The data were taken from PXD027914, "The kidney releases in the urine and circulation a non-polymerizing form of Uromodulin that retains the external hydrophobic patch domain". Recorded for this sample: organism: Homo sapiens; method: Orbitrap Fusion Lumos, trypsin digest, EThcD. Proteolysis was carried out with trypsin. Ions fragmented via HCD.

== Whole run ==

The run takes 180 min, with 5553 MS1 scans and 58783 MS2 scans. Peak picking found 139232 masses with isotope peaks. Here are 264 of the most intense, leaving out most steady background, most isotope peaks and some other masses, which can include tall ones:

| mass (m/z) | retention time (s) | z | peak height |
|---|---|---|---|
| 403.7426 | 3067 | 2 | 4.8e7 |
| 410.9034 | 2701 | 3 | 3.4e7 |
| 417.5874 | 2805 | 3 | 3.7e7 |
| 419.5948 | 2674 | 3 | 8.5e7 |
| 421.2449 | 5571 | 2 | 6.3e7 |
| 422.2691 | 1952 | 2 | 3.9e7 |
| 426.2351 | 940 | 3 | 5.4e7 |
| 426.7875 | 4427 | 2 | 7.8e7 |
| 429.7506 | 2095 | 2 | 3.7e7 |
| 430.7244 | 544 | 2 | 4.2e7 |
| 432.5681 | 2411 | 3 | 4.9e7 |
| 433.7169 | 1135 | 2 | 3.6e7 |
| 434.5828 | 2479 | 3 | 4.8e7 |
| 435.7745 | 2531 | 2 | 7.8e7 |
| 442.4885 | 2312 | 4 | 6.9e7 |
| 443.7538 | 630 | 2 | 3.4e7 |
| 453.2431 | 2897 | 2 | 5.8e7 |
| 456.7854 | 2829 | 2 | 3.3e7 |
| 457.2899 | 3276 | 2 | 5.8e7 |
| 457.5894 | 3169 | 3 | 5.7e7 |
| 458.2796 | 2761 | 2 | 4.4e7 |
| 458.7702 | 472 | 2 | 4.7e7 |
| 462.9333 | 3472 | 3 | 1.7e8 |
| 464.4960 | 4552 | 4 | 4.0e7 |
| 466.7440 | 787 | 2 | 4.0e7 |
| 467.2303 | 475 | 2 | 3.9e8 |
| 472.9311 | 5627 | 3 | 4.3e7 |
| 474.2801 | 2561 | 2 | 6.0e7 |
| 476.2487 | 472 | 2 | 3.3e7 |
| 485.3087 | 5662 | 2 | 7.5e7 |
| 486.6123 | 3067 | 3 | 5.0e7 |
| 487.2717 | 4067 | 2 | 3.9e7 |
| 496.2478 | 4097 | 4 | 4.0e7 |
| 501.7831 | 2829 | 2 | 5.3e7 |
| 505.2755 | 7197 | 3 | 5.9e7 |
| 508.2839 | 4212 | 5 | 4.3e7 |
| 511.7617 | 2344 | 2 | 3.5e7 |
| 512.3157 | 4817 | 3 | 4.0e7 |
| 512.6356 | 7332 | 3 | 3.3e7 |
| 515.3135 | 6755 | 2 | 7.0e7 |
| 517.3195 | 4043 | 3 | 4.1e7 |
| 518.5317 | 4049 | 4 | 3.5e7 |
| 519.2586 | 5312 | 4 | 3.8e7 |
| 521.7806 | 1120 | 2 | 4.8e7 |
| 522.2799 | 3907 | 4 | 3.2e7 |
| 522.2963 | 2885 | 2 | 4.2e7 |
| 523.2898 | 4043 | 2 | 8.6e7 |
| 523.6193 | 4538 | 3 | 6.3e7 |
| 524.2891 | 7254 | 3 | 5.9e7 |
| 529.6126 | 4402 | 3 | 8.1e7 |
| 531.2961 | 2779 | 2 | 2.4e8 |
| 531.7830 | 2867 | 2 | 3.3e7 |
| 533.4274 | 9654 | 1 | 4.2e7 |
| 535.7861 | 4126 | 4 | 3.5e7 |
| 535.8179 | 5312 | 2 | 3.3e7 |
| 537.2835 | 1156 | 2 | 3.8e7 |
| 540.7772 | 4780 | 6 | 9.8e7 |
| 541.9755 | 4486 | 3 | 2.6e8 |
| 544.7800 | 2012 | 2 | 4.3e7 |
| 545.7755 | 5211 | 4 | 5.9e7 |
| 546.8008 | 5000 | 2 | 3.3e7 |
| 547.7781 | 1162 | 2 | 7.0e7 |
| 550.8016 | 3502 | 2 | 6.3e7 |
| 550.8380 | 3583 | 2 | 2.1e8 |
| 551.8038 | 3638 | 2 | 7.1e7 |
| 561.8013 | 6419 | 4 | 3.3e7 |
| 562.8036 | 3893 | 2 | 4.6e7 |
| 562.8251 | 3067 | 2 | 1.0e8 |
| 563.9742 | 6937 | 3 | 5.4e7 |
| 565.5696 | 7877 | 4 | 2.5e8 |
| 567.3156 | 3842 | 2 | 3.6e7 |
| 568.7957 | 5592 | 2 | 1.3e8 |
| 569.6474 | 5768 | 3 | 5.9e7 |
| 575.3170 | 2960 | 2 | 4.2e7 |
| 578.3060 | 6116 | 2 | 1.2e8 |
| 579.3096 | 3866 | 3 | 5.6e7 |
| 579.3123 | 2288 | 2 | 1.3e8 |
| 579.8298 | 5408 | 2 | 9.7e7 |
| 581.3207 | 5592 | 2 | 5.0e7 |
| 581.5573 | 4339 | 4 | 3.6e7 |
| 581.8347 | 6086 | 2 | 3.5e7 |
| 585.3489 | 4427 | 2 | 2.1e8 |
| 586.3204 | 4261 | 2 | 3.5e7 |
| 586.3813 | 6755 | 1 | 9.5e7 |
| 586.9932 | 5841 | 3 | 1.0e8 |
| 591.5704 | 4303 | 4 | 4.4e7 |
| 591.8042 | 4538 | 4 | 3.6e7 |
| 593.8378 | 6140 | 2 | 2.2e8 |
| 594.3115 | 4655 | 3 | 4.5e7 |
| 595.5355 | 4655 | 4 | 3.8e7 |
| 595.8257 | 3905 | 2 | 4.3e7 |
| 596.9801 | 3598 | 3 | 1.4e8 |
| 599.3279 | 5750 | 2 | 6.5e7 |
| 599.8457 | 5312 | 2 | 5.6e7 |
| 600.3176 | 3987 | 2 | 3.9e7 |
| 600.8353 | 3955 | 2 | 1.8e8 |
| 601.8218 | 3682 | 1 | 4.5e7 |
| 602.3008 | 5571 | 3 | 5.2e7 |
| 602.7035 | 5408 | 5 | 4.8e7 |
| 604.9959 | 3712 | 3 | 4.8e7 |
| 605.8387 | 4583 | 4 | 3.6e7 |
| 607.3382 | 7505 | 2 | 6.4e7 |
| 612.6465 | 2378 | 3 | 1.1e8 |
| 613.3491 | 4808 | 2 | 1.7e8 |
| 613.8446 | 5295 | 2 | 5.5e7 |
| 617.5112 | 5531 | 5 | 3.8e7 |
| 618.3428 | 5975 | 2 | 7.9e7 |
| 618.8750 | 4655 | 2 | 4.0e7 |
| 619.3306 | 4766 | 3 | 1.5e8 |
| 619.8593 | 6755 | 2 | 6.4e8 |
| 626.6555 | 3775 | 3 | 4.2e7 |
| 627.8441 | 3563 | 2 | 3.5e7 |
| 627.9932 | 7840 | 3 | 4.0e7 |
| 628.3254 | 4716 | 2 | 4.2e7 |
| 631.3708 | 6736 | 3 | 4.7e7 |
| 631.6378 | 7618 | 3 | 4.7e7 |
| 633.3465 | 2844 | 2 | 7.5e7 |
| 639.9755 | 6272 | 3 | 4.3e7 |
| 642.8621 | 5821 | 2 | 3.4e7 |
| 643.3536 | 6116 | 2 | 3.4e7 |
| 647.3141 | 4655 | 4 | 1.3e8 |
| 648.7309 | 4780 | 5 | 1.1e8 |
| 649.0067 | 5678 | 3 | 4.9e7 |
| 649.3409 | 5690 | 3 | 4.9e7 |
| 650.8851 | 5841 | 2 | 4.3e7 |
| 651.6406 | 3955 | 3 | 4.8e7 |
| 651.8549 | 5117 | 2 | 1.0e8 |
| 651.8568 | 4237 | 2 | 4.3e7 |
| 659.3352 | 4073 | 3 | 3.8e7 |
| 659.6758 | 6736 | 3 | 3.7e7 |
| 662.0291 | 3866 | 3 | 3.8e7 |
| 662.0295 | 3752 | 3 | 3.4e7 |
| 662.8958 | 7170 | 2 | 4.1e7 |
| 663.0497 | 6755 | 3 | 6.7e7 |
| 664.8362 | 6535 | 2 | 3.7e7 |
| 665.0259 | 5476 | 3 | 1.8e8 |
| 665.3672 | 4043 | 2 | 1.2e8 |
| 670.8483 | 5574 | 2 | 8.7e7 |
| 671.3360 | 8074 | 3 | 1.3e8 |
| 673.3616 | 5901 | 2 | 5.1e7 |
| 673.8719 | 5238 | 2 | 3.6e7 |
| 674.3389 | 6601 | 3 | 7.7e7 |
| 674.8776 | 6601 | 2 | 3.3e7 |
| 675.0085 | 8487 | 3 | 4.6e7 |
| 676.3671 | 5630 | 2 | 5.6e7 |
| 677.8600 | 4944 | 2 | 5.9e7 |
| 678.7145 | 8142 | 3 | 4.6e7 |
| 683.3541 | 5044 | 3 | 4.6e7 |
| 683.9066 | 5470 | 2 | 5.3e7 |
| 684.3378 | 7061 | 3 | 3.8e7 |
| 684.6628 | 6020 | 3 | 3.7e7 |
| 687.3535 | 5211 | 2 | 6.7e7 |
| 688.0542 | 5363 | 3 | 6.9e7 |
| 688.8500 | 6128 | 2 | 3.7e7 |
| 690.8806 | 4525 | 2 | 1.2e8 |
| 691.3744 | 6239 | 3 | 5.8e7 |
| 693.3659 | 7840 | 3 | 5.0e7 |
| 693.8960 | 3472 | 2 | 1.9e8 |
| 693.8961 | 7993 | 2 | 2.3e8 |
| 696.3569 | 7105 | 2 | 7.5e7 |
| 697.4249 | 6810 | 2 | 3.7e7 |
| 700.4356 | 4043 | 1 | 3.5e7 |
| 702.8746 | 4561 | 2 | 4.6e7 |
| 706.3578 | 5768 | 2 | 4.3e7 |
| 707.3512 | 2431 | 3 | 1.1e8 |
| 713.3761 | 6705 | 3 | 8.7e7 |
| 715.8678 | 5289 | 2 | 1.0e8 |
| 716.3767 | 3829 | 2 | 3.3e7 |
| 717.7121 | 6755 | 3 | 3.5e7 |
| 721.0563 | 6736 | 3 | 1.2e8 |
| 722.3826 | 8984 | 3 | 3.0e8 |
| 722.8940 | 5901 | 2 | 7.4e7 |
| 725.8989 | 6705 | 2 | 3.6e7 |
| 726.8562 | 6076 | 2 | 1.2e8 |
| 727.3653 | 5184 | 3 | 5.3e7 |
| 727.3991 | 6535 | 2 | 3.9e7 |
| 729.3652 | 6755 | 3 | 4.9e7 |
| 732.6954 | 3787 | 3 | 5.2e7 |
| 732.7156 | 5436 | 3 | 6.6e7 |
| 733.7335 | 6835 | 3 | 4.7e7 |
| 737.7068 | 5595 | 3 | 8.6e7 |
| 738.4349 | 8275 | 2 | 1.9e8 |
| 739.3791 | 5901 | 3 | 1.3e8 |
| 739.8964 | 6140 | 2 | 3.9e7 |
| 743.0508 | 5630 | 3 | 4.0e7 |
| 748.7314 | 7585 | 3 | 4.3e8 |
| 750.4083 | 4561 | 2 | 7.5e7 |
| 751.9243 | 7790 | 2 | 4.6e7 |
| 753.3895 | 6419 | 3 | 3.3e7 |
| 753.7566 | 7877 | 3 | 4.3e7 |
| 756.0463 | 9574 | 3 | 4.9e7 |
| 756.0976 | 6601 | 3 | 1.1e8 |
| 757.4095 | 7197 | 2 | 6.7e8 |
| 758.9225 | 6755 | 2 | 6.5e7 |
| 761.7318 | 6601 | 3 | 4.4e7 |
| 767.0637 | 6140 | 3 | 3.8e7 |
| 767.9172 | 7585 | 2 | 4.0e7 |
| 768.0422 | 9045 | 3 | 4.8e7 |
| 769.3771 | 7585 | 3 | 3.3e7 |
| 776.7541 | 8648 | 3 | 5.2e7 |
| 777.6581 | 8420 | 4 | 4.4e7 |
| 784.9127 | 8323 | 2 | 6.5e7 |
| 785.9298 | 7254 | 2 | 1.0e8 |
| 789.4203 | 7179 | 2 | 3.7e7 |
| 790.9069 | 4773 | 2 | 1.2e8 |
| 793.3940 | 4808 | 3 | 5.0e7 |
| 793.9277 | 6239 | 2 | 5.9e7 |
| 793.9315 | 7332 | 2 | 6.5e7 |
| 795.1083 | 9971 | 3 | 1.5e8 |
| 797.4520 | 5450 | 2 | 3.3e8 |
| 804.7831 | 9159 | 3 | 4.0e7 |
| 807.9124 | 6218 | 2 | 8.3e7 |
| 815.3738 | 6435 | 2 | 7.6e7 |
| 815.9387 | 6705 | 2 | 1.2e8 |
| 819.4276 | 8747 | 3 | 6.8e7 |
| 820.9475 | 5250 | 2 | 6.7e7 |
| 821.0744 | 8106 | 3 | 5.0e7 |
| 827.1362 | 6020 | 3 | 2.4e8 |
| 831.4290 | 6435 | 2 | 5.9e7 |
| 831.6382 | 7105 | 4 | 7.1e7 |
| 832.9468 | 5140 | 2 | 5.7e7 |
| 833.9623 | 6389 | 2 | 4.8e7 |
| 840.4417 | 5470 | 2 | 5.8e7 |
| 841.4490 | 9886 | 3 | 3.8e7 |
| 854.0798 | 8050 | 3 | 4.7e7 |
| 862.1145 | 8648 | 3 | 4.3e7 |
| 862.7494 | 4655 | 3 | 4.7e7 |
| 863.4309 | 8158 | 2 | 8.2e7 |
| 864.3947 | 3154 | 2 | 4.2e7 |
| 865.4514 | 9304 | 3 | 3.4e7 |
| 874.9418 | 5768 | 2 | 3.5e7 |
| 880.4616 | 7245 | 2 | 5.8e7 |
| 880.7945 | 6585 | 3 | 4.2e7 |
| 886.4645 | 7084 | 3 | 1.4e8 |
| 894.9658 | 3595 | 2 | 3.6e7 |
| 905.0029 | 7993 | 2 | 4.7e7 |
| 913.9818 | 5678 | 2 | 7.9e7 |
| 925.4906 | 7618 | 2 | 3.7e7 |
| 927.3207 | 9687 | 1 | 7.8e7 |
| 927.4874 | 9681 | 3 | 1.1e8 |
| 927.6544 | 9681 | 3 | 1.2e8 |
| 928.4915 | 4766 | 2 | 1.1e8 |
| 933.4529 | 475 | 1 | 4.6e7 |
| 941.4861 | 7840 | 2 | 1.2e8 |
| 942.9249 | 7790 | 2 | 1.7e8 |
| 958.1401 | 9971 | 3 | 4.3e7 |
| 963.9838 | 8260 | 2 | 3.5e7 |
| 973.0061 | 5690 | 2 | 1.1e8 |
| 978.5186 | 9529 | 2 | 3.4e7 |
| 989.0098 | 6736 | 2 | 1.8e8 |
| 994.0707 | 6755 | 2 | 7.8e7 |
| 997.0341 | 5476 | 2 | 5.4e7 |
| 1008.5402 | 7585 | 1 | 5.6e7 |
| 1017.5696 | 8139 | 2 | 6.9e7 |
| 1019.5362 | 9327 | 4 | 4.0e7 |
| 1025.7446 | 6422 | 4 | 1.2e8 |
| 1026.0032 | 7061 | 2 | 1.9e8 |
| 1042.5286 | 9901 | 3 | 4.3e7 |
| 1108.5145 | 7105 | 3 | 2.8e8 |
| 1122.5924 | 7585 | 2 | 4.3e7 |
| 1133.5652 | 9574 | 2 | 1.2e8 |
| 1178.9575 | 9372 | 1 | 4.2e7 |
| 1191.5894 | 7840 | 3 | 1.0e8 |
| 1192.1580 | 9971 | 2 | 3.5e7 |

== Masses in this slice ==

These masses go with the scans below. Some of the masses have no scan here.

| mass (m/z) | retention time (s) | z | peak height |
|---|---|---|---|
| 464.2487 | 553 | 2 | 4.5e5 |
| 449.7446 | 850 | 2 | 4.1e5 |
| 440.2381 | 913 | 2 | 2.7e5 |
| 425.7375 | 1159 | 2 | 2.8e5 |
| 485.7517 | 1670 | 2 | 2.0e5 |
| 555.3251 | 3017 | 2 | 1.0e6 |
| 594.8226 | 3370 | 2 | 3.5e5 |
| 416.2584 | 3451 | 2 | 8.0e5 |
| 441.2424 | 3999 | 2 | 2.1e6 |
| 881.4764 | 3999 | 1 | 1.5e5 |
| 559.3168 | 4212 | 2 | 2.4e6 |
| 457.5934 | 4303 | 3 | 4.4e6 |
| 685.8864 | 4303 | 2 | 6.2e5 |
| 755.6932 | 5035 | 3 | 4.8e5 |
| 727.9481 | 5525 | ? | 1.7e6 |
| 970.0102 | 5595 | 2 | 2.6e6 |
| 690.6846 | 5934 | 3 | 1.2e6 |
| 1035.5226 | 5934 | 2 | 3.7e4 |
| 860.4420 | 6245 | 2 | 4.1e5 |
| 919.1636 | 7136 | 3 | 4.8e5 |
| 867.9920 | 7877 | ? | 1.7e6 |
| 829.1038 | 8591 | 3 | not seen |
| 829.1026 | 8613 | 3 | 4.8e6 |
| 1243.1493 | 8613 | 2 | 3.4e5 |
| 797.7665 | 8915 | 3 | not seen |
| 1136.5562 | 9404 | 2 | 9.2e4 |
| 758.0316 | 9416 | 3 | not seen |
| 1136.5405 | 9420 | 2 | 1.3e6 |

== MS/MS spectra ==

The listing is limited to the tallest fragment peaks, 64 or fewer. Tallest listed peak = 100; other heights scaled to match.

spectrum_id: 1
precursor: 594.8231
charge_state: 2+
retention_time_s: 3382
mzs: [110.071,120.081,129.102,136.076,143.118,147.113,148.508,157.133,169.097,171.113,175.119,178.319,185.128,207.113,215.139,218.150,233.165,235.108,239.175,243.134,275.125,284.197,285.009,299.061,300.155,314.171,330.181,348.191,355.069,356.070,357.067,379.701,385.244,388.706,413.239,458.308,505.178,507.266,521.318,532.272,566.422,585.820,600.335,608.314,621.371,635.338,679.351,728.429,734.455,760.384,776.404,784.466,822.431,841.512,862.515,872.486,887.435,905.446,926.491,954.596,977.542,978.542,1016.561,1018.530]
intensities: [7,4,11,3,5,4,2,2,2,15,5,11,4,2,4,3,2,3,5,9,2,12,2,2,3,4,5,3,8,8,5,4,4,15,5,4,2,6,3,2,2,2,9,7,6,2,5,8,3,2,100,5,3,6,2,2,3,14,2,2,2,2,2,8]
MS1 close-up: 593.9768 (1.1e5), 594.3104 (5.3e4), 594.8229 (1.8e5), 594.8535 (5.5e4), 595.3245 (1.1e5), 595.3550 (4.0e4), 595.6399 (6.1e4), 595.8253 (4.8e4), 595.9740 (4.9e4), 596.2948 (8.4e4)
Proposed peptides:
1) VALEPATGGAFR [almost certain, 99%]
Annotated peaks:
y1	175.119
y5	507.266
y6	608.314
y7	679.351
y8	776.404
y8^2	388.706
y9	905.446
y10	1018.530
b2	171.113
b3	284.197
b4	413.239
y8-H2O^2	379.701
y9-H2O	887.435
a2	143.118
a4	385.244
precursor-H2O^2	585.820
internal AL-CO	157.133
internal PA	169.097
internal AL	185.128
internal LE-CO	215.139
internal LE	243.134
internal ALE	314.171
imm F	120.081

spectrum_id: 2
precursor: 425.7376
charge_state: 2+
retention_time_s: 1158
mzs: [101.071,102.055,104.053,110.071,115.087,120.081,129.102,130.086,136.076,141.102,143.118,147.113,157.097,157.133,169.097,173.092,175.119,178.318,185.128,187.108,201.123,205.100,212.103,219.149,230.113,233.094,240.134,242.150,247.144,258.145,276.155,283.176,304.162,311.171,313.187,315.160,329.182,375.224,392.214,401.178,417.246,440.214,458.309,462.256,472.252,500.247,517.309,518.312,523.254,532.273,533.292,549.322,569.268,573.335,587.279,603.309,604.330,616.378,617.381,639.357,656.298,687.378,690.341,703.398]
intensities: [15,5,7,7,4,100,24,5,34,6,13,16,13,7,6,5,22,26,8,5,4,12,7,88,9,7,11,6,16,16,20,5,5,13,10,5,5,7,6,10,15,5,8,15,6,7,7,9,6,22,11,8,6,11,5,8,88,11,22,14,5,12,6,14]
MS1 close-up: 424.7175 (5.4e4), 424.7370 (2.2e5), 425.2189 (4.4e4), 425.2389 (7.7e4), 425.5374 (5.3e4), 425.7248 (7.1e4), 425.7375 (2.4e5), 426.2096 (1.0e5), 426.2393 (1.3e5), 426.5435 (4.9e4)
Proposed peptides:
1) FVAALDSK [highly likely, 85%]
Annotated peaks:
y1	147.113
y4	462.256
y5	533.292
y6	604.330
y7	703.398
b2	247.144
y1-H2O	129.102
y1-NH3	130.086
y5-H2O^2	258.145
a2	219.149
internal AL-CO	157.133
internal AL	185.128
internal VAA	242.150
imm F	120.081
Probably co-isolated: DREVSSADLER (3+, m/z 426.21): y1 175.119, y2 304.162, b3 401.178, y3 417.246, b4 500.247, y4 532.273, b5 587.279, y5 603.309, y6 690.341

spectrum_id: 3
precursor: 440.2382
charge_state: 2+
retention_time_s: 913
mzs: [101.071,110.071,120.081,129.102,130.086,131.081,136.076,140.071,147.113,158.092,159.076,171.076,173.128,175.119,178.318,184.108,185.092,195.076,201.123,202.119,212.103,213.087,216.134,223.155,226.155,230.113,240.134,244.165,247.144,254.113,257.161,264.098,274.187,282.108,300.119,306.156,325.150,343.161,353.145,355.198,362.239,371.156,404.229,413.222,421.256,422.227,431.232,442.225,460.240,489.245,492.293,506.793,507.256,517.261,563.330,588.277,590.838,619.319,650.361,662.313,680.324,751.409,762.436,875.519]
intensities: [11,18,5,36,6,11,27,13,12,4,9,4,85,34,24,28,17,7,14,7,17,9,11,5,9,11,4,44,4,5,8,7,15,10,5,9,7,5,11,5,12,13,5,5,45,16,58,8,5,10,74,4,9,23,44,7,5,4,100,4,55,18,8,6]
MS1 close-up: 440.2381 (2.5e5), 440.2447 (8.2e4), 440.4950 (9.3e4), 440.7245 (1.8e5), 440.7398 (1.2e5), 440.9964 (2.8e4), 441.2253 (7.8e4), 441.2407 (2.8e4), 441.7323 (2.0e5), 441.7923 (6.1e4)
Proposed peptides:
1) QTASAFVR [more likely than not, 70%]
2) QTSAAFVR [less likely, 30%]
Annotated peaks under the best match:
y1	175.119
y2	274.187
y3	421.256
y4	492.293
y6	650.361
y7	751.409
b2	230.113
y1-NH3	158.092
y2-NH3	257.161
y3-NH3	404.229
b2-H2O	212.103
b2-NH3	213.087
b4-NH3	371.156
b6-H2O	588.277
a1	101.071
a2	202.119
precursor-H2O^2	431.232
imm F	120.081
Probably co-isolated: KYNTAPAHIAETVSKK (4+, m/z 440.24): y1 147.113, y3 362.239, b4 507.256, y7 762.436, y8 875.519

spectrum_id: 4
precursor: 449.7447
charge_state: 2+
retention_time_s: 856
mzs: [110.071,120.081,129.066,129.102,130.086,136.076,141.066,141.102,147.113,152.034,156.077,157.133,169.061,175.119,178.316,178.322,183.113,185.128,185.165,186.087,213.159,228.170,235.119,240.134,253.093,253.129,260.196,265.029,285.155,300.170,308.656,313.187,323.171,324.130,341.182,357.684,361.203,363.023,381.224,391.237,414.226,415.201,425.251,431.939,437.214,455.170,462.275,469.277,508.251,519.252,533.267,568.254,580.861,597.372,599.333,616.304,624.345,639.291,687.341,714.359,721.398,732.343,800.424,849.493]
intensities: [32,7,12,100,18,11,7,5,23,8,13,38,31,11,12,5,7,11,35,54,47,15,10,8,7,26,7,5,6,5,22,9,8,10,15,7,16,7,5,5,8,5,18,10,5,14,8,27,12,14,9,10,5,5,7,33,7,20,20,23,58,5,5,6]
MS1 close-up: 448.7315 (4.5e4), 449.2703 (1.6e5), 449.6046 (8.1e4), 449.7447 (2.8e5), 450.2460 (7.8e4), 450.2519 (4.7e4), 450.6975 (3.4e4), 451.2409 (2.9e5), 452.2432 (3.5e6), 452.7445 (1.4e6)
Proposed peptides:
1) ALDHAMIK [almost certain, 99%]
Annotated peaks:
y1	147.113
y2	260.196
y3	391.237
y4	462.275
y5	599.333
y5^2	300.170
y6	714.359
y6^2	357.684
y7^2	414.226
b2	185.128
b4	437.214
b5	508.251
b6	639.291
y1-H2O	129.102
y1-NH3	130.086
a2	157.133
internal DHA	324.130
internal DHAM	455.170
imm H	110.071

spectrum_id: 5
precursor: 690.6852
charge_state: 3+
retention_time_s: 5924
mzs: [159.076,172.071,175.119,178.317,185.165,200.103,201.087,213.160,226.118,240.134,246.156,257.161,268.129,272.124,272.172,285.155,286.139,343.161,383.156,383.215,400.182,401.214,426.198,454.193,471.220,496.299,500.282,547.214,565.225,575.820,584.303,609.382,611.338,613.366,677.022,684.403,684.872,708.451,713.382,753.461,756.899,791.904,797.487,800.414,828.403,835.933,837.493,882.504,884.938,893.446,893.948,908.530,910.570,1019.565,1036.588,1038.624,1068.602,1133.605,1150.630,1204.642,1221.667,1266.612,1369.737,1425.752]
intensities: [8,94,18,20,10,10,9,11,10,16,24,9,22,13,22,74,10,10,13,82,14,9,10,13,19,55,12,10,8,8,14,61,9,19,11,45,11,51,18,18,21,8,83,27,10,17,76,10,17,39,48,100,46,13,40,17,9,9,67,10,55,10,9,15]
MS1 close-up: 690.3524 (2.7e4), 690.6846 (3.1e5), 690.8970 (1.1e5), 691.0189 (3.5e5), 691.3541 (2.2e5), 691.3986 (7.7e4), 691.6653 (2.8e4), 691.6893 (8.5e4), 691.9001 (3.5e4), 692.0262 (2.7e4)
Proposed peptides:
1) NGIDASSGFANQAEVLIHAR [almost certain, 99%]
Annotated peaks:
y1	175.119
y2	246.156
y3	383.215
y4	496.299
y5	609.382
y6	708.451
y7	837.493
y8	908.530
y9	1036.588
y10	1150.630
y10^2	575.820
y11	1221.667
y11^2	611.338
y12^2	684.872
y13	1425.752
y13^2	713.382
y14^2	756.899
y15^2	800.414
y16^2	835.933
y17^2	893.446
b2	172.071
b3	285.155
b4	400.182
b5	471.220
y9-NH3	1019.565
y10-NH3	1133.605
y11-NH3	1204.642
y15-NH3^2	791.904
y17-NH3^2	884.938
b3-NH3	268.129
b4-NH3	383.156
b5-NH3	454.193
a3	257.161
internal AS	159.076
internal VL-CO	185.165
internal QA	200.103
internal AE	201.087
internal VL	213.160
internal GID	286.139
y17^2+i	893.948

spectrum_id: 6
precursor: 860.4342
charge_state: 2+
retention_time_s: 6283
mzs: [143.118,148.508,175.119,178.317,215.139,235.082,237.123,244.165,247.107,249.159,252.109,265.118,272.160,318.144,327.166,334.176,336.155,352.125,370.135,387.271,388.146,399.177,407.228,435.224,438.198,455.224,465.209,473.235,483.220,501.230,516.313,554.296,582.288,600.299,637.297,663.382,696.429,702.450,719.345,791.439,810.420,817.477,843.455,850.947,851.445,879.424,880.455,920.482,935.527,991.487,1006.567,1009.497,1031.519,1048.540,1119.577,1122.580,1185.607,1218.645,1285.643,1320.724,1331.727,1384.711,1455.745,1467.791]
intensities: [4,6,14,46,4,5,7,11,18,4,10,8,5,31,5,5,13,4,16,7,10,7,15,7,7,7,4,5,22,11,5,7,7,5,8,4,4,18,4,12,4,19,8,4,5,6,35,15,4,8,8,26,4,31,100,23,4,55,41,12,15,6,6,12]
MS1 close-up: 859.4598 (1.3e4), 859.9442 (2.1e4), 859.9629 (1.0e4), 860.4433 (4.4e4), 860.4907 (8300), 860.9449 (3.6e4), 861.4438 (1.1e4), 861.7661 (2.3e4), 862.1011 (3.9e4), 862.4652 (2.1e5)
Proposed peptides:
1) YTAVYIEPTQFYPK [almost certain, 99%]
Annotated peaks:
y2	244.165
y3	407.228
y4	554.296
y7	880.455
y8	1009.497
y9	1122.580
y10	1285.643
y11	1384.711
y12	1455.745
b2	265.118
b3	336.155
b4	435.224
y8-H2O	991.487
b2-H2O	247.107
b3-H2O	318.144
a2	237.123
internal TAV	272.160
internal PTQ	327.166
internal AVY	334.176
internal PTQFY	637.297
Probably co-isolated: DGGGTLVAQEQFELVR (2+, m/z 859.94): y1 175.119, y3 387.271, b5 388.146, b6 501.230, y4 516.313, b7 600.299, y5 663.382, y6 791.439, y7 920.482, y8 1048.540, y9 1119.577, y10 1218.645, y11 1331.727

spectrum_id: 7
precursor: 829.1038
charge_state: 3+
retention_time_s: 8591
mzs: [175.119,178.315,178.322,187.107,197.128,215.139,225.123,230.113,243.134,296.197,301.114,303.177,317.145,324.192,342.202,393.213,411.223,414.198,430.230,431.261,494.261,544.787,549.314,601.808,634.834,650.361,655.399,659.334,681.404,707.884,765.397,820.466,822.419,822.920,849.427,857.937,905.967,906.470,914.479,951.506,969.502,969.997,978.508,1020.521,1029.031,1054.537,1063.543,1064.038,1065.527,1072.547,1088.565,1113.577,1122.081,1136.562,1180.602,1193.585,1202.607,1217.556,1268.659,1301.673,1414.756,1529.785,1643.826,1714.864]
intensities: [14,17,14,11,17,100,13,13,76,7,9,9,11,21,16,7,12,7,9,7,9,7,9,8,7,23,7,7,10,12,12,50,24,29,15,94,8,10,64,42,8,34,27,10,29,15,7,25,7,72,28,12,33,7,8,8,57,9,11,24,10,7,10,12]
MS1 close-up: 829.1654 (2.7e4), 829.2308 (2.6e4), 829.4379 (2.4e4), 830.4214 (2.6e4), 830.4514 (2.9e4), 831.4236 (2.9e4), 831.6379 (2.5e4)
Proposed peptides:
1) EIVSTQIANDLVNHMGITFVQR [almost certain, 99%]
Annotated peaks:
y1	175.119
y2	303.177
y4	549.314
y5	650.361
y7	820.466
y8	951.506
y9	1088.565
y9^2	544.787
y10	1202.607
y10^2	601.808
y11	1301.673
y12	1414.756
y12^2	707.884
y13	1529.785
y13^2	765.397
y14	1643.826
y14^2	822.419
y15	1714.864
y15^2	857.937
y16^2	914.479
y17^2	978.508
y18^2	1029.031
y19^2	1072.547
y20^2	1122.081
b2	243.134
b3	342.202
y15-NH3^2	849.427
y16-NH3^2	905.967
y17-H2O^2	969.502
y17-NH3^2	969.997
y18-NH3^2	1020.521
y19-H2O^2	1063.543
y19-NH3^2	1064.038
y20-NH3^2	1113.577
b2-H2O	225.123
b3-H2O	324.192
b4-H2O	411.223
a2	215.139
internal VS	187.107
internal TQ	230.113
internal AND	301.114
internal STQ	317.145
internal IAND	414.198
internal STQI	430.230
y14^2+i	822.920
y16-NH3^2+i	906.470

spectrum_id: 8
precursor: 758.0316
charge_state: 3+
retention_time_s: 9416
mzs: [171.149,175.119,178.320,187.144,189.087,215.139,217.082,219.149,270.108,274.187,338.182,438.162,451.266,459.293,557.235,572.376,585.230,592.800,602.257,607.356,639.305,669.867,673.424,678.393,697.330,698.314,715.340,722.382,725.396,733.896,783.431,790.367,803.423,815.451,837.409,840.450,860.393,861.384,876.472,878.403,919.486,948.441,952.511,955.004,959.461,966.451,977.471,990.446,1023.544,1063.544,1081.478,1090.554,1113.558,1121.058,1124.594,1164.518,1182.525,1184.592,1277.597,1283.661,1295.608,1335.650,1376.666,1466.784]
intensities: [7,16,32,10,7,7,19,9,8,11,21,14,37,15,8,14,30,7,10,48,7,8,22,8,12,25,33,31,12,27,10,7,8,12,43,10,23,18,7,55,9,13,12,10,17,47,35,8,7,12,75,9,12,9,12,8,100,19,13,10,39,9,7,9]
Proposed peptides:
1) QGPDGFLYVLTDEDDGVLYR [almost certain, 99%]
Annotated peaks:
y1	175.119
y2	338.182
y3	451.266
y5	607.356
y6	722.382
y7	837.409
y8	966.451
y9	1081.478
y10	1182.525
y11	1295.608
b6	602.257
b7	715.340
b8	878.403
b9	977.471
b10	1090.554
y8-H2O	948.441
y10-H2O	1164.518
y11-H2O	1277.597
y11-H2O^2	639.305
y12-H2O	1376.666
b5-NH3	438.162
b6-NH3	585.230
b7-H2O	697.330
b7-NH3	698.314
b8-H2O	860.393
b8-NH3	861.384
b9-H2O	959.461
internal LT-CO	187.144
internal TD-CO	189.087
internal LT	215.139
internal TD	217.082
internal GPD	270.108

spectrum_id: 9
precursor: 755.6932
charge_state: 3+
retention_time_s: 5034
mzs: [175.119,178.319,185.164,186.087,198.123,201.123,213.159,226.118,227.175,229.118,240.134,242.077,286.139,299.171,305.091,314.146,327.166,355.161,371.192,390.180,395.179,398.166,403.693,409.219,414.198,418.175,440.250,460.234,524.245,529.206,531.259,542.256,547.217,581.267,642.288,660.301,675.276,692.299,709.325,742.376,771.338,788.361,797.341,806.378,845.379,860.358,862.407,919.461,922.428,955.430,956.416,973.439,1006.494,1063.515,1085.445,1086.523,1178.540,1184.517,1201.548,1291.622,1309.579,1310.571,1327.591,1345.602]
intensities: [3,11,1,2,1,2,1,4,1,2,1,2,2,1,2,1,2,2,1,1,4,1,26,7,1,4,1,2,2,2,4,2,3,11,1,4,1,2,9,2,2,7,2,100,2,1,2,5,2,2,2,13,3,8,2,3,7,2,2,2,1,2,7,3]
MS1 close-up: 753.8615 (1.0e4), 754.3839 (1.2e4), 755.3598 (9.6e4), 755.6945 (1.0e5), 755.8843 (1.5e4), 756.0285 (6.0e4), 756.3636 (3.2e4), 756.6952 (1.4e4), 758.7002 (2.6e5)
Proposed peptides:
1) ISGC(cam)LEQGQLDGSLPQGDAYR as its M+1 isotope [almost certain, 99%]
Annotated peaks:
y1	175.119
y3	409.219
y4	524.245
y5	581.267
y6	709.325
y7	806.378
y7^2	403.693
y8	919.461
y8^2	460.234
y9	1006.494
y10	1063.515
y11	1178.540
y12	1291.622
b2	201.123
b4	418.175
b5	531.259
b6	660.301
b7	788.361
b8	845.379
b9	973.439
b10	1086.523
b11	1201.548
b13	1345.602
y6-NH3	692.299
y7-NH3^2	395.179
b3-H2O	240.134
b6-H2O	642.288
b7-NH3	771.338
b9-H2O	955.430
b9-NH3	956.416
b11-NH3	1184.517
b13-H2O	1327.591
a4	390.180
internal QG	186.087
internal PQ-CO	198.123
internal PQ	226.118
internal LD	229.118
internal LDG	286.139
internal GQL	299.171
internal SGC(cam)	305.091
internal QGQ	314.146
internal LEQ	371.192
internal PQGD	398.166
internal GQLD	414.198

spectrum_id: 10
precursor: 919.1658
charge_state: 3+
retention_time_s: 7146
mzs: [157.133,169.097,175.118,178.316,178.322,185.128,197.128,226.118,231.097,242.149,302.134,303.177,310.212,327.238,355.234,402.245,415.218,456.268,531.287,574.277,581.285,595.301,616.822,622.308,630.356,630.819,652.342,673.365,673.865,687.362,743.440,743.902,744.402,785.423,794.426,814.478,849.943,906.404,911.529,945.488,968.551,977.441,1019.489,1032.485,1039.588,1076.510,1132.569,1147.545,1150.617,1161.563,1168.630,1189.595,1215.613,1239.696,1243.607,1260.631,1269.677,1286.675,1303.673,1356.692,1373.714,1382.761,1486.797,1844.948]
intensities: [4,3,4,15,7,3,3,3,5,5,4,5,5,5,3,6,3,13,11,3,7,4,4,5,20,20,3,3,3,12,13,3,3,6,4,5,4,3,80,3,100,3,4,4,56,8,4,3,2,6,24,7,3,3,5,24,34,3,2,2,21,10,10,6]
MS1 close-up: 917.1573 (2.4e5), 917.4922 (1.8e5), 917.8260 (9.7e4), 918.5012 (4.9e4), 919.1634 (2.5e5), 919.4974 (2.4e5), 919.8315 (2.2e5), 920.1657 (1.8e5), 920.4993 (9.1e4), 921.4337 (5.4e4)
Proposed peptides:
1) ALGINNGPAHSEVILTEAGPALVEVGAR [almost certain, 99%]
Annotated peaks:
y1	175.118
y3	303.177
y4	402.245
y5	531.287
y6	630.356
y7	743.440
y8	814.478
y9	911.529
y9^2	456.268
y10	968.551
y11	1039.588
y12	1168.630
y13	1269.677
y14	1382.761
b2	185.128
b3	242.149
b4	355.234
b10	945.488
b12	1161.563
b12^2	581.285
b13	1260.631
b13^2	630.819
b14	1373.714
b14^2	687.362
b15	1486.797
b15^2	743.902
b16^2	794.426
b19	1844.948
y12-H2O	1150.617
b13-NH3	1243.607
b13-NH3^2	622.308
b14-NH3	1356.692
b16-H2O^2	785.423
b17-H2O^2	849.943
a2	157.133
a4	327.238
internal PA	169.097
internal GPA	226.118
internal TE	231.097
internal TEA	302.134
internal LTEA	415.218
b15^2+i	744.402

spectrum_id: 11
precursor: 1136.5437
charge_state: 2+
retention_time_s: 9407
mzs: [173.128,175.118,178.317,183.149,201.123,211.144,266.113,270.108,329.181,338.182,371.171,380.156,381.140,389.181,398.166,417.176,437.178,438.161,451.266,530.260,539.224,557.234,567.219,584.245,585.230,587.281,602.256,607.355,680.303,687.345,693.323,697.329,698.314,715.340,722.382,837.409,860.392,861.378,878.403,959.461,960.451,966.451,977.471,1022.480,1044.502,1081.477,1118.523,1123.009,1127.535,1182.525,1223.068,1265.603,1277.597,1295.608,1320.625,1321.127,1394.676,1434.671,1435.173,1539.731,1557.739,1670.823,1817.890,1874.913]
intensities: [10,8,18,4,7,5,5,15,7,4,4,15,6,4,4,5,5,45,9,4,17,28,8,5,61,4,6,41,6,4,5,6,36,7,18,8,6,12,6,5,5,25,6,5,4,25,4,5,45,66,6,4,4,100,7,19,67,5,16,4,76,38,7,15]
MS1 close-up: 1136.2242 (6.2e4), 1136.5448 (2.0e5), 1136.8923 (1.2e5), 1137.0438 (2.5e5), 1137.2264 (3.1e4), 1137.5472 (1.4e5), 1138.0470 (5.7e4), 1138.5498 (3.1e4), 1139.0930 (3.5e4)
The same neutral mass as scan 8, at another charge and at about the same time. Recurring here: that scan's y3, y5, y6, y7, y8, y9, y10 and y11.
Proposed peptides:
1) QGPDGFLYVLTDEDDGVLYR [almost certain, 99%]
Annotated peaks:
y1	175.118
y2	338.182
y3	451.266
y5	607.355
y6	722.382
y7	837.409
y8	966.451
y9	1081.477
y10	1182.525
y11	1295.608
y12	1394.676
y13	1557.739
y14	1670.823
y15	1817.890
y16	1874.913
b4	398.166
b6	602.256
b7	715.340
b8	878.403
b9	977.471
y11-H2O	1277.597
y13-H2O	1539.731
b3-NH3	266.113
b4-H2O	380.156
b4-NH3	381.140
b5-H2O	437.178
b5-NH3	438.161
b6-H2O	584.245
b6-NH3	585.230
b7-H2O	697.329
b7-NH3	698.314
b8-H2O	860.392
b8-NH3	861.378
b9-H2O	959.461
b9-NH3	960.451
a7	687.345
precursor-H2O^2	1127.535
internal GPD	270.108
internal PDGF	417.176
internal PDGFL	530.260
internal PDGFLY	693.323

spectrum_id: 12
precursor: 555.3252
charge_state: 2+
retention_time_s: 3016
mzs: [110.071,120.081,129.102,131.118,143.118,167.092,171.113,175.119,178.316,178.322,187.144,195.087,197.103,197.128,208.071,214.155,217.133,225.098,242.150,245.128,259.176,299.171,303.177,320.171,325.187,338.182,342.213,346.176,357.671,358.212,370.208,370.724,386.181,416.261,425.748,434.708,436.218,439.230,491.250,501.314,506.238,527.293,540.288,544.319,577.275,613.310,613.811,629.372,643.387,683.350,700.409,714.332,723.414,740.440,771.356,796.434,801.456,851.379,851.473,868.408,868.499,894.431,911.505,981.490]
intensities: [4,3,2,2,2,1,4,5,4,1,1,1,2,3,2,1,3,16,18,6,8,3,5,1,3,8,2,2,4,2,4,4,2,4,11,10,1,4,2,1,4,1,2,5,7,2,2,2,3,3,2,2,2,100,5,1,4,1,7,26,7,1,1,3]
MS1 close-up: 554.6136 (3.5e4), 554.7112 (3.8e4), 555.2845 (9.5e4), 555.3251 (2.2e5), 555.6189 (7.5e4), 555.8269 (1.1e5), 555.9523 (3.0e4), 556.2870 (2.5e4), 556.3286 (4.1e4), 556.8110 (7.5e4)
Proposed peptides:
1) AGLQPVQLGAR [almost certain, 99%]
Annotated peaks:
y1	175.119
y3	303.177
y4	416.261
y5	544.319
y6	643.387
y7	740.440
y7^2	370.724
y8	868.499
b3	242.150
b4	370.208
y5-NH3	527.293
y7-NH3	723.414
y8-NH3	851.473
a3	214.155
a4	342.213
internal GL-CO	143.118
internal GL	171.113
internal PV	197.128
internal GLQ	299.171
internal QPV	325.187

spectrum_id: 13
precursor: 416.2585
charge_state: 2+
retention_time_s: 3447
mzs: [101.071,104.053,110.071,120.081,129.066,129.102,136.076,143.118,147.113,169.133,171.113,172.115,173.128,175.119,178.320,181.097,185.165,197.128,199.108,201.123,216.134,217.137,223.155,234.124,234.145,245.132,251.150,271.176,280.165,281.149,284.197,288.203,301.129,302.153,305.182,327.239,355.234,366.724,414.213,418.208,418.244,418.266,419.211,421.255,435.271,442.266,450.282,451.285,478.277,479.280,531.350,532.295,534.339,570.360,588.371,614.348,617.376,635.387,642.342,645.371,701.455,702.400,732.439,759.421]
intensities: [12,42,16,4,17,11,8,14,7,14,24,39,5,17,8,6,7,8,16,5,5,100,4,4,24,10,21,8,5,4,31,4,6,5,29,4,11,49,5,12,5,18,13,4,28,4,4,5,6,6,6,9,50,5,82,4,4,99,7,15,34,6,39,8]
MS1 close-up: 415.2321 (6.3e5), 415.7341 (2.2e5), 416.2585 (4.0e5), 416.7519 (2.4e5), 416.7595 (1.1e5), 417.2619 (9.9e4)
Proposed peptides:
1) VPTVFLR [almost certain, 99%]
Annotated peaks:
y1	175.119
y2	288.203
y3	435.271
y4	534.339
y5	635.387
y6	732.439
y6^2	366.724
b2	197.128
y2-NH3	271.176
y3-NH3	418.244
y5-H2O	617.376
b3-H2O	280.165
a2	169.133
imm F	120.081
Probably co-isolated: MLGLLASK (2+, m/z 416.75): y1 147.113, y2 234.145, b2 245.132, b3 302.153, y3 305.182, y4 418.266, y5 531.350, y6 588.371, y7 701.455

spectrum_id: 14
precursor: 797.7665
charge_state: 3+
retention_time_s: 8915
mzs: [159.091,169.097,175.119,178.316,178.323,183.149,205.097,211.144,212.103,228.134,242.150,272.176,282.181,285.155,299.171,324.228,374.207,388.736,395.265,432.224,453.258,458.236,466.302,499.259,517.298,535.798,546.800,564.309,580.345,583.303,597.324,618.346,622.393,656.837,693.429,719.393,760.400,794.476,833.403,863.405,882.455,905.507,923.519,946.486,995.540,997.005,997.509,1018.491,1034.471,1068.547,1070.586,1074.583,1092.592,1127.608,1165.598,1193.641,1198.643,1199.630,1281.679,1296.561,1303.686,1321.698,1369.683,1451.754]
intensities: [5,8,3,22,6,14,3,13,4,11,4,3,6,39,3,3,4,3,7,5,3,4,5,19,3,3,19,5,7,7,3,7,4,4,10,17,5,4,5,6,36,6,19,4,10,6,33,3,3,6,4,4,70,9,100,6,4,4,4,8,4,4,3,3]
Proposed peptides:
1) APILANITEFGATPLYTTEQLK [almost certain, 99%]
Annotated peaks:
y4	517.298
y5	618.346
y6	719.393
y7	882.455
y8	995.540
y9	1092.592
y9^2	546.800
y10	1193.641
y10^2	597.324
y12	1321.698
b2	169.097
b3	282.181
b4	395.265
b5	466.302
b6	580.345
b7	693.429
b8	794.476
b9	923.519
b10	1070.586
b11	1127.608
b12	1198.643
y9-H2O	1074.583
y12-H2O	1303.686
b9-H2O	905.507
b13-H2O	1281.679
internal PI-CO	183.149
internal FG	205.097
internal PI	211.144
internal NI	228.134
internal QL	242.150
internal LAN	299.171
internal PIL	324.228
internal PLY	374.207
internal PILANI	622.393

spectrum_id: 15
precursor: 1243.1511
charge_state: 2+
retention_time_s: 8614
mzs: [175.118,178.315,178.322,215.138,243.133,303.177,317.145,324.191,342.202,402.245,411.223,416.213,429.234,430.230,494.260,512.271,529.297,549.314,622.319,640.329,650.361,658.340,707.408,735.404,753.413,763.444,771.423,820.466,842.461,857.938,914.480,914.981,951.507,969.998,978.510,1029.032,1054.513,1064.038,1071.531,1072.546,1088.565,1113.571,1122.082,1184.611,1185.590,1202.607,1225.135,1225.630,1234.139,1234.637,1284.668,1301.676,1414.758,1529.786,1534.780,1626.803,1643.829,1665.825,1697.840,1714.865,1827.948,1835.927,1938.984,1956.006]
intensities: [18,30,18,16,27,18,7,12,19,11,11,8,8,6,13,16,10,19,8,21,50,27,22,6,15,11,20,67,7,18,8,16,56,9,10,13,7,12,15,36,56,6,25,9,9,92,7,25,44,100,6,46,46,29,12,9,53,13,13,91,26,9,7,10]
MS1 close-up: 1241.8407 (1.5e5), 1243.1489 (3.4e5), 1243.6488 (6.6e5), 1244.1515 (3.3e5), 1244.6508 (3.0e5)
The same neutral mass as scan 7, in a different charge state and at about the same time. The peaks in common include that scan's y14, y15, y15^2, y16^2, y17^2, y18^2, y19^2 and y20^2.
Proposed peptides:
1) EIVSTQIANDLVNHMGITFVQR [almost certain, 99%]
Annotated peaks:
y1	175.118
y2	303.177
y3	402.245
y4	549.314
y5	650.361
y6	763.444
y7	820.466
y8	951.507
y9	1088.565
y10	1202.607
y11	1301.676
y12	1414.758
y13	1529.786
y14	1643.829
y15	1714.865
y15^2	857.938
y16	1827.948
y16^2	914.480
y17	1956.006
y17^2	978.510
y18^2	1029.032
y19^2	1072.546
y20^2	1122.082
b2	243.133
b3	342.202
b4	429.234
b6	658.340
b7	771.423
b8	842.461
b10	1071.531
b11	1184.611
b14	1534.780
b15	1665.825
b17	1835.927
y10-NH3	1185.590
y14-NH3	1626.803
y15-NH3	1697.840
y17-NH3	1938.984
y17-NH3^2	969.998
y19-NH3^2	1064.038
y20-NH3^2	1113.571
b3-H2O	324.191
b4-H2O	411.223
b5-H2O	512.271
b6-H2O	640.329
b7-H2O	753.413
b10-NH3	1054.513
a2	215.138
precursor-H2O^2	1234.139
precursor-NH3^2	1234.637
internal STQ	317.145
internal VSTQ	416.213
internal STQI	430.230
y16^2+i	914.981

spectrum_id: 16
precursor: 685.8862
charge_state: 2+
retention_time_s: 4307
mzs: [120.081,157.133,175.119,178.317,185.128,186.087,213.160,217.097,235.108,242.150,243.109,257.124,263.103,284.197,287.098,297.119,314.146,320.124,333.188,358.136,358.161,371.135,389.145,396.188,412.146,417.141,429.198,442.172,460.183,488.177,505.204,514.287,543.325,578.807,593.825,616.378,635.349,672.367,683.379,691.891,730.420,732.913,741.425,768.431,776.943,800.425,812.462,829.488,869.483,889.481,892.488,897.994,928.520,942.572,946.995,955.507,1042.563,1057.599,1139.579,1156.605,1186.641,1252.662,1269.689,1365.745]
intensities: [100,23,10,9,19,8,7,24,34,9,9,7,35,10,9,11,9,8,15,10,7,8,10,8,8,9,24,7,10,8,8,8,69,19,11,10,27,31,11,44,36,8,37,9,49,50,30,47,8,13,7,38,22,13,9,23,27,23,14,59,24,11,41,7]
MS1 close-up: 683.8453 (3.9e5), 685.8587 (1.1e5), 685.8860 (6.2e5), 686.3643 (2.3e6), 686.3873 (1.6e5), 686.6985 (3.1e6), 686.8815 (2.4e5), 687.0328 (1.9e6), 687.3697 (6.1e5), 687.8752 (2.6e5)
Proposed peptides:
1) ALEDIVNAEIRK [almost certain, 99%]
Annotated peaks:
y5	616.378
y6	730.420
y7	829.488
y8	942.572
y9	1057.599
y10	1186.641
y10^2	593.825
b2	185.128
b4	429.198
y7-NH3	812.462
a2	157.133
Probably co-isolated: FDGNAAVLLNNKQEPIGTR (3+, m/z 686.36): y1 175.119, b2 263.103, b3 320.124, y3 333.188, b5 505.204, y5 543.325, y6 672.367, y7 800.425, y8 928.520, y9 1042.563, y10 1156.605, y11 1269.689

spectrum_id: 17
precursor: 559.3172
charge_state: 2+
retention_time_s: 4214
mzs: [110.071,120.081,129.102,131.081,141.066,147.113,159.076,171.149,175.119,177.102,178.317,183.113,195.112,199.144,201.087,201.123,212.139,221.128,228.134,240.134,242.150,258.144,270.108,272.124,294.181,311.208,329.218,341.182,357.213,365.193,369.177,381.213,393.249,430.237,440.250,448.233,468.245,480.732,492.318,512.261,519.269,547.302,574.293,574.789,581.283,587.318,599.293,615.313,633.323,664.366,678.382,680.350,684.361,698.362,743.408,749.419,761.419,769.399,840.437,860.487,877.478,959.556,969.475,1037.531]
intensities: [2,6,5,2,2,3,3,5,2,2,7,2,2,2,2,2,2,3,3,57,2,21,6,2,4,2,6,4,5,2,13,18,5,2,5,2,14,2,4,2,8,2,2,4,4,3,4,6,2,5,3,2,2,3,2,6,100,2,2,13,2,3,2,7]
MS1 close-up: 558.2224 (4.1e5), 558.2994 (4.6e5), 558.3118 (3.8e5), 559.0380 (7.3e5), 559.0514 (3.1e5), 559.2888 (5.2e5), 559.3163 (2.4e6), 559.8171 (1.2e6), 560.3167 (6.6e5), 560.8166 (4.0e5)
Proposed peptides:
1) GTVVPGDVVFK [almost certain, 99%]
Annotated peaks:
y1	147.113
y2	294.181
y3	393.249
y4	492.318
y6	664.366
y7	761.419
y7^2	381.213
y8	860.487
y9	959.556
b2	159.076
b3	258.144
b4	357.213
y1-H2O	129.102
y7-H2O	743.408
b2-H2O	141.066
b3-H2O	240.134
a2	131.081
a4	329.218
internal VV-CO	171.149
internal TV-H2O	183.113
internal VV	199.144
internal TV	201.123
internal PGD	270.108
internal GDV	272.124
internal VPGD	369.177
internal PGDVV	468.245
internal PGDVVF	615.313
imm F	120.081

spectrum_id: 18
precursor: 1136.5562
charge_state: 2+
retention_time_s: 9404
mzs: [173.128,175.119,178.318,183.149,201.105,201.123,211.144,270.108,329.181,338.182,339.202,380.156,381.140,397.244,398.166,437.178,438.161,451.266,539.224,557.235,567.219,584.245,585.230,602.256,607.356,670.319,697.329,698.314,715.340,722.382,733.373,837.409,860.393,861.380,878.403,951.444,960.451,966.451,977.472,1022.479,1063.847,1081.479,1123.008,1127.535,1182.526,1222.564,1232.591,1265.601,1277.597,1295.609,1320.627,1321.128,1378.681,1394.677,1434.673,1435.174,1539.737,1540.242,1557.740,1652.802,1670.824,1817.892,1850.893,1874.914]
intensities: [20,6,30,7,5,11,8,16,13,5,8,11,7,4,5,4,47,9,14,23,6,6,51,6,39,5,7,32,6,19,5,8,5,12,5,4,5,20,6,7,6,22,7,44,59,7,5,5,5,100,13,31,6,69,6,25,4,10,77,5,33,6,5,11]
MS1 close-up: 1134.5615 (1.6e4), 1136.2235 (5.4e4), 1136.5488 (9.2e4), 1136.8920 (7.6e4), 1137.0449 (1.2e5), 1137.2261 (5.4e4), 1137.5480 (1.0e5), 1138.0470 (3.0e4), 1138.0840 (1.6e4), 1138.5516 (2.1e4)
Same neutral mass as scan 8, at another charge and at about the same time. Recurring here: that scan's y3, y5, y6, y7, y8, y9, y10 and y11.
Proposed peptides:
1) QGPDGFLYVLTDEDDGVLYR [highly likely, 90%]
Annotated peaks:
y1	175.119
y2	338.182
y3	451.266
y5	607.356
y6	722.382
y7	837.409
y8	966.451
y9	1081.479
y10	1182.526
y11	1295.609
y12	1394.677
y13	1557.740
y14	1670.824
y15	1817.892
y16	1874.914
b4	398.166
b6	602.256
b7	715.340
b8	878.403
b9	977.472
y11-H2O	1277.597
y13-H2O	1539.737
y14-H2O	1652.802
b4-H2O	380.156
b4-NH3	381.140
b5-H2O	437.178
b5-NH3	438.161
b6-H2O	584.245
b6-NH3	585.230
b7-H2O	697.329
b7-NH3	698.314
b8-H2O	860.393
b8-NH3	861.380
b9-NH3	960.451
precursor-H2O^2	1127.535
internal GPD	270.108

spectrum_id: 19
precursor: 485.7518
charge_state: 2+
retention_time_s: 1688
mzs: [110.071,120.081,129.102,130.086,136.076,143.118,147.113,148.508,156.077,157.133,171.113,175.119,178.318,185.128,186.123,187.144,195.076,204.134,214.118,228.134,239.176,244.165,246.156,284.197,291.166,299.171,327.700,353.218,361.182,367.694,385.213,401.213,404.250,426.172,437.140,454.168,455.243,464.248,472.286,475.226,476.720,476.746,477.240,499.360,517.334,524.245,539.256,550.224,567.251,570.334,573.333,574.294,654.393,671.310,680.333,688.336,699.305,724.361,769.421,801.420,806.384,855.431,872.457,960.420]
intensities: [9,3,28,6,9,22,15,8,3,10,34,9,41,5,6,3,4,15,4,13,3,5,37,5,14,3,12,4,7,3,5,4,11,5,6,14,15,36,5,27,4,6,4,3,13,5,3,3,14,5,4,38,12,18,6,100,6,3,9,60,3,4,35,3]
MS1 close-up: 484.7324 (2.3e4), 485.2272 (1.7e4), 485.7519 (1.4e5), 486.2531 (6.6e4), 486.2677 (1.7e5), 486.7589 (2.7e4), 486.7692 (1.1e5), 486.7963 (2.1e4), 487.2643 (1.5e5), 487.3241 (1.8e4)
Proposed peptides:
1) (carb)-GTDHLLSGK [more likely than not, 75%]
Annotated peaks:
y1	147.113
y2	204.134
y3	291.166
y4	404.250
y5	517.334
y6	654.393
y6^2	327.700
y7	769.421
y7^2	385.213
b4	454.168
b5	567.251
b6	680.333
y1-H2O	129.102
y1-NH3	130.086
y2-H2O	186.123
b8-H2O	806.384
a4	426.172
a5	539.256
precursor-H2O^2	476.746
precursor-NH3^2	477.240
imm H	110.071

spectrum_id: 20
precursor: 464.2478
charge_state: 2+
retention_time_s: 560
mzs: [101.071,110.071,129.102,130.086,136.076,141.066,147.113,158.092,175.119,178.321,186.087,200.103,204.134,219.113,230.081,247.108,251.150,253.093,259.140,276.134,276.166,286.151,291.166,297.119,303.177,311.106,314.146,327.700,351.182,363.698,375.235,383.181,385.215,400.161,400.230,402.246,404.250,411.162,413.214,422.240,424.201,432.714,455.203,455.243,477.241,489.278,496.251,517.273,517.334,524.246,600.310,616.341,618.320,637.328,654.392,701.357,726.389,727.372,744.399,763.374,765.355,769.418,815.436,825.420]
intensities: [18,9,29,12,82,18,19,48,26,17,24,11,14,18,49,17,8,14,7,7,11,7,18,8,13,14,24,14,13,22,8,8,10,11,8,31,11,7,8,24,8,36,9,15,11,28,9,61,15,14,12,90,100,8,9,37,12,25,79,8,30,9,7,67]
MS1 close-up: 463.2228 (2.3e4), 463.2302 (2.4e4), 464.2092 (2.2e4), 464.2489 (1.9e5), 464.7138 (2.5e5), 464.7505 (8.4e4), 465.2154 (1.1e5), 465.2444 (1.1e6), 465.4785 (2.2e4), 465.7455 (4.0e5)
Proposed peptides:
1) GTDHLLSGK [highly likely, 90%]
Annotated peaks:
y1	147.113
y2	204.134
y3	291.166
y4	404.250
y5	517.334
y6	654.392
y6^2	327.700
y7	769.418
y7^2	385.215
b4	411.162
b5	524.246
b6	637.328
y1-H2O	129.102
y1-NH3	130.086
b2-H2O	141.066
b8-H2O	763.374
a5	496.251
precursor-H2O^2	455.243
imm H	110.071
Probably co-isolated: NAQVDVQR (2+, m/z 465.24): y1 175.119, b2 186.087, y2 303.177, b3 314.146, y3 402.246, b4 413.214, y4 517.273, y5 616.341, y6 744.399, y7 815.436

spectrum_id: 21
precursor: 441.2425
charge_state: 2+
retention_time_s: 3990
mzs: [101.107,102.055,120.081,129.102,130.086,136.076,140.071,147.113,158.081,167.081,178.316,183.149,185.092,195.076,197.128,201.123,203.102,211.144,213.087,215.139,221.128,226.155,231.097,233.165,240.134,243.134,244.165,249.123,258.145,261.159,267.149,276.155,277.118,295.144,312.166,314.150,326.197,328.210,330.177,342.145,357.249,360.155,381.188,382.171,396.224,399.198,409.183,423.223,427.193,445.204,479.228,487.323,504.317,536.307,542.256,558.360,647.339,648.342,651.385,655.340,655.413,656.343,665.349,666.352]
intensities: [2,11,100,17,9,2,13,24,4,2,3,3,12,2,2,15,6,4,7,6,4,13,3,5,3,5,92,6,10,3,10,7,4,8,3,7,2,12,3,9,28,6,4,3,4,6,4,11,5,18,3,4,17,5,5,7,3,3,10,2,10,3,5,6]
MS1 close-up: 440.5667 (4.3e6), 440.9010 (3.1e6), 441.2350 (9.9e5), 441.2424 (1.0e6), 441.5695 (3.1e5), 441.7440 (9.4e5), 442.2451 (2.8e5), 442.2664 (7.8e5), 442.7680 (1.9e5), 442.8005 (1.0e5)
Proposed peptides:
1) ETFFLPK [almost certain, 99%]
Annotated peaks:
y1	147.113
y2	244.165
y3	357.249
y4	504.317
y5	651.385
y5^2	326.197
b2	231.097
y1-H2O	129.102
y1-NH3	130.086
y2-H2O	226.155
b2-H2O	213.087
b3-H2O	360.155
a1	102.055
a2	203.102
internal LP-CO	183.149
internal LP	211.144
internal TF-CO	221.128
internal FL-CO	233.165
internal TF	249.123
internal FL	261.159
internal FF-CO	267.149
internal FF	295.144
imm K	101.107
imm F	120.081
Probably co-isolated: KNSDPLEIFEK (3+, m/z 440.57): y2 276.155, b3 330.177, y3 423.223, b4 445.204, y4 536.307, b5 542.256, b6 655.340, y5 665.349

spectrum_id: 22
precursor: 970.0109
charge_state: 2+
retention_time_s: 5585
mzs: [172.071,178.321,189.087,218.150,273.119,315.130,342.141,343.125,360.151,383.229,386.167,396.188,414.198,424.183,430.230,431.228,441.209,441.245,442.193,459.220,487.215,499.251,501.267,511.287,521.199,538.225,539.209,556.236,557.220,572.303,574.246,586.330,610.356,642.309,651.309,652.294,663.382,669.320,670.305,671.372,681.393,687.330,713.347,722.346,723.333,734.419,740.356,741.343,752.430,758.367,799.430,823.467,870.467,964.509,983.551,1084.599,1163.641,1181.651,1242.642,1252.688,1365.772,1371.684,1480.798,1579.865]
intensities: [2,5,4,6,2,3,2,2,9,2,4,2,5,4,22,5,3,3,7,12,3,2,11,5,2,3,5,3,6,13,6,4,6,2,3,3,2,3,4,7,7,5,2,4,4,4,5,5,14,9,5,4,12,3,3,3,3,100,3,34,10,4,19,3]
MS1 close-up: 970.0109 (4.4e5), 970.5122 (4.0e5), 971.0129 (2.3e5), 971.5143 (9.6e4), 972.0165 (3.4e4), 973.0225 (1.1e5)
Proposed peptides:
1) STGNVDLAPTIAQVAAPDAK [more likely than not, 75%]
2) STGNVDLAPTLAQVAAPDAK [less likely, 25%]
Annotated peaks under the best match:
y2	218.150
y4	430.230
y5	501.267
y6	572.303
y7	671.372
y8	799.430
y9	870.467
y10	983.551
y11	1084.599
y12	1181.651
y13	1252.688
y14	1365.772
y15	1480.798
y16	1579.865
b2	189.087
b4	360.151
b5	459.220
b6	574.246
b7	687.330
b8	758.367
y12-H2O	1163.641
b4-H2O	342.141
b4-NH3	343.125
b5-H2O	441.209
b5-NH3	442.193
b6-H2O	556.236
b6-NH3	557.220
b7-H2O	669.320
b7-NH3	670.305
b8-H2O	740.356
b8-NH3	741.343
a5	431.228
internal GN	172.071
internal TGN	273.119
internal LAPT	383.229
internal GNVD	386.167
internal PTIAQ	511.287
internal PTIAQV	610.356

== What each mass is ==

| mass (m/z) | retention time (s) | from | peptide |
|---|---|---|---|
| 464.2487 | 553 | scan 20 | GTDHLLSGK |
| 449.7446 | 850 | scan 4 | ALDHAMIK |
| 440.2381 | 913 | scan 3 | QTASAFVR (uncertain) |
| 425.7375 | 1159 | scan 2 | FVAALDSK |
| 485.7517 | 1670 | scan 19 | (carb)-GTDHLLSGK (uncertain) |
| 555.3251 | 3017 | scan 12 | AGLQPVQLGAR |
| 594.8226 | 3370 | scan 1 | VALEPATGGAFR |
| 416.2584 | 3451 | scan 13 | VPTVFLR |
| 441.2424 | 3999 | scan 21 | ETFFLPK |
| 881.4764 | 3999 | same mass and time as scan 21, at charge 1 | ETFFLPK |
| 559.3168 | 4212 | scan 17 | GTVVPGDVVFK |
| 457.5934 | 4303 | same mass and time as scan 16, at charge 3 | ALEDIVNAEIRK |
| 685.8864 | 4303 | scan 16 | ALEDIVNAEIRK |
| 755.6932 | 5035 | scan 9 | ISGC(cam)LEQGQLDGSLPQGDAYR as its M+1 isotope |
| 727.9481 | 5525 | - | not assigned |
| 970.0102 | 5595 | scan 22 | STGNVDLAPTIAQVAAPDAK (I or L uncertain) |
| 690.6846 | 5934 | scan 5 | NGIDASSGFANQAEVLIHAR |
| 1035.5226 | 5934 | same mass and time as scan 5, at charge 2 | NGIDASSGFANQAEVLIHAR |
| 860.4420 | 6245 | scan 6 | YTAVYIEPTQFYPK |
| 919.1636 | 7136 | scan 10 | ALGINNGPAHSEVILTEAGPALVEVGAR |
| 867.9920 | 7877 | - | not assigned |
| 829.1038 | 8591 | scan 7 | EIVSTQIANDLVNHMGITFVQR |
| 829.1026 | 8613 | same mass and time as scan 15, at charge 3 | EIVSTQIANDLVNHMGITFVQR |
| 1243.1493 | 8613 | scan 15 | EIVSTQIANDLVNHMGITFVQR |
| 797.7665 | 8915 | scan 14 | APILANITEFGATPLYTTEQLK |
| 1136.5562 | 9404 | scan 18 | QGPDGFLYVLTDEDDGVLYR |
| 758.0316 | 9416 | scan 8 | QGPDGFLYVLTDEDDGVLYR |
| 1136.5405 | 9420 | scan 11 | QGPDGFLYVLTDEDDGVLYR |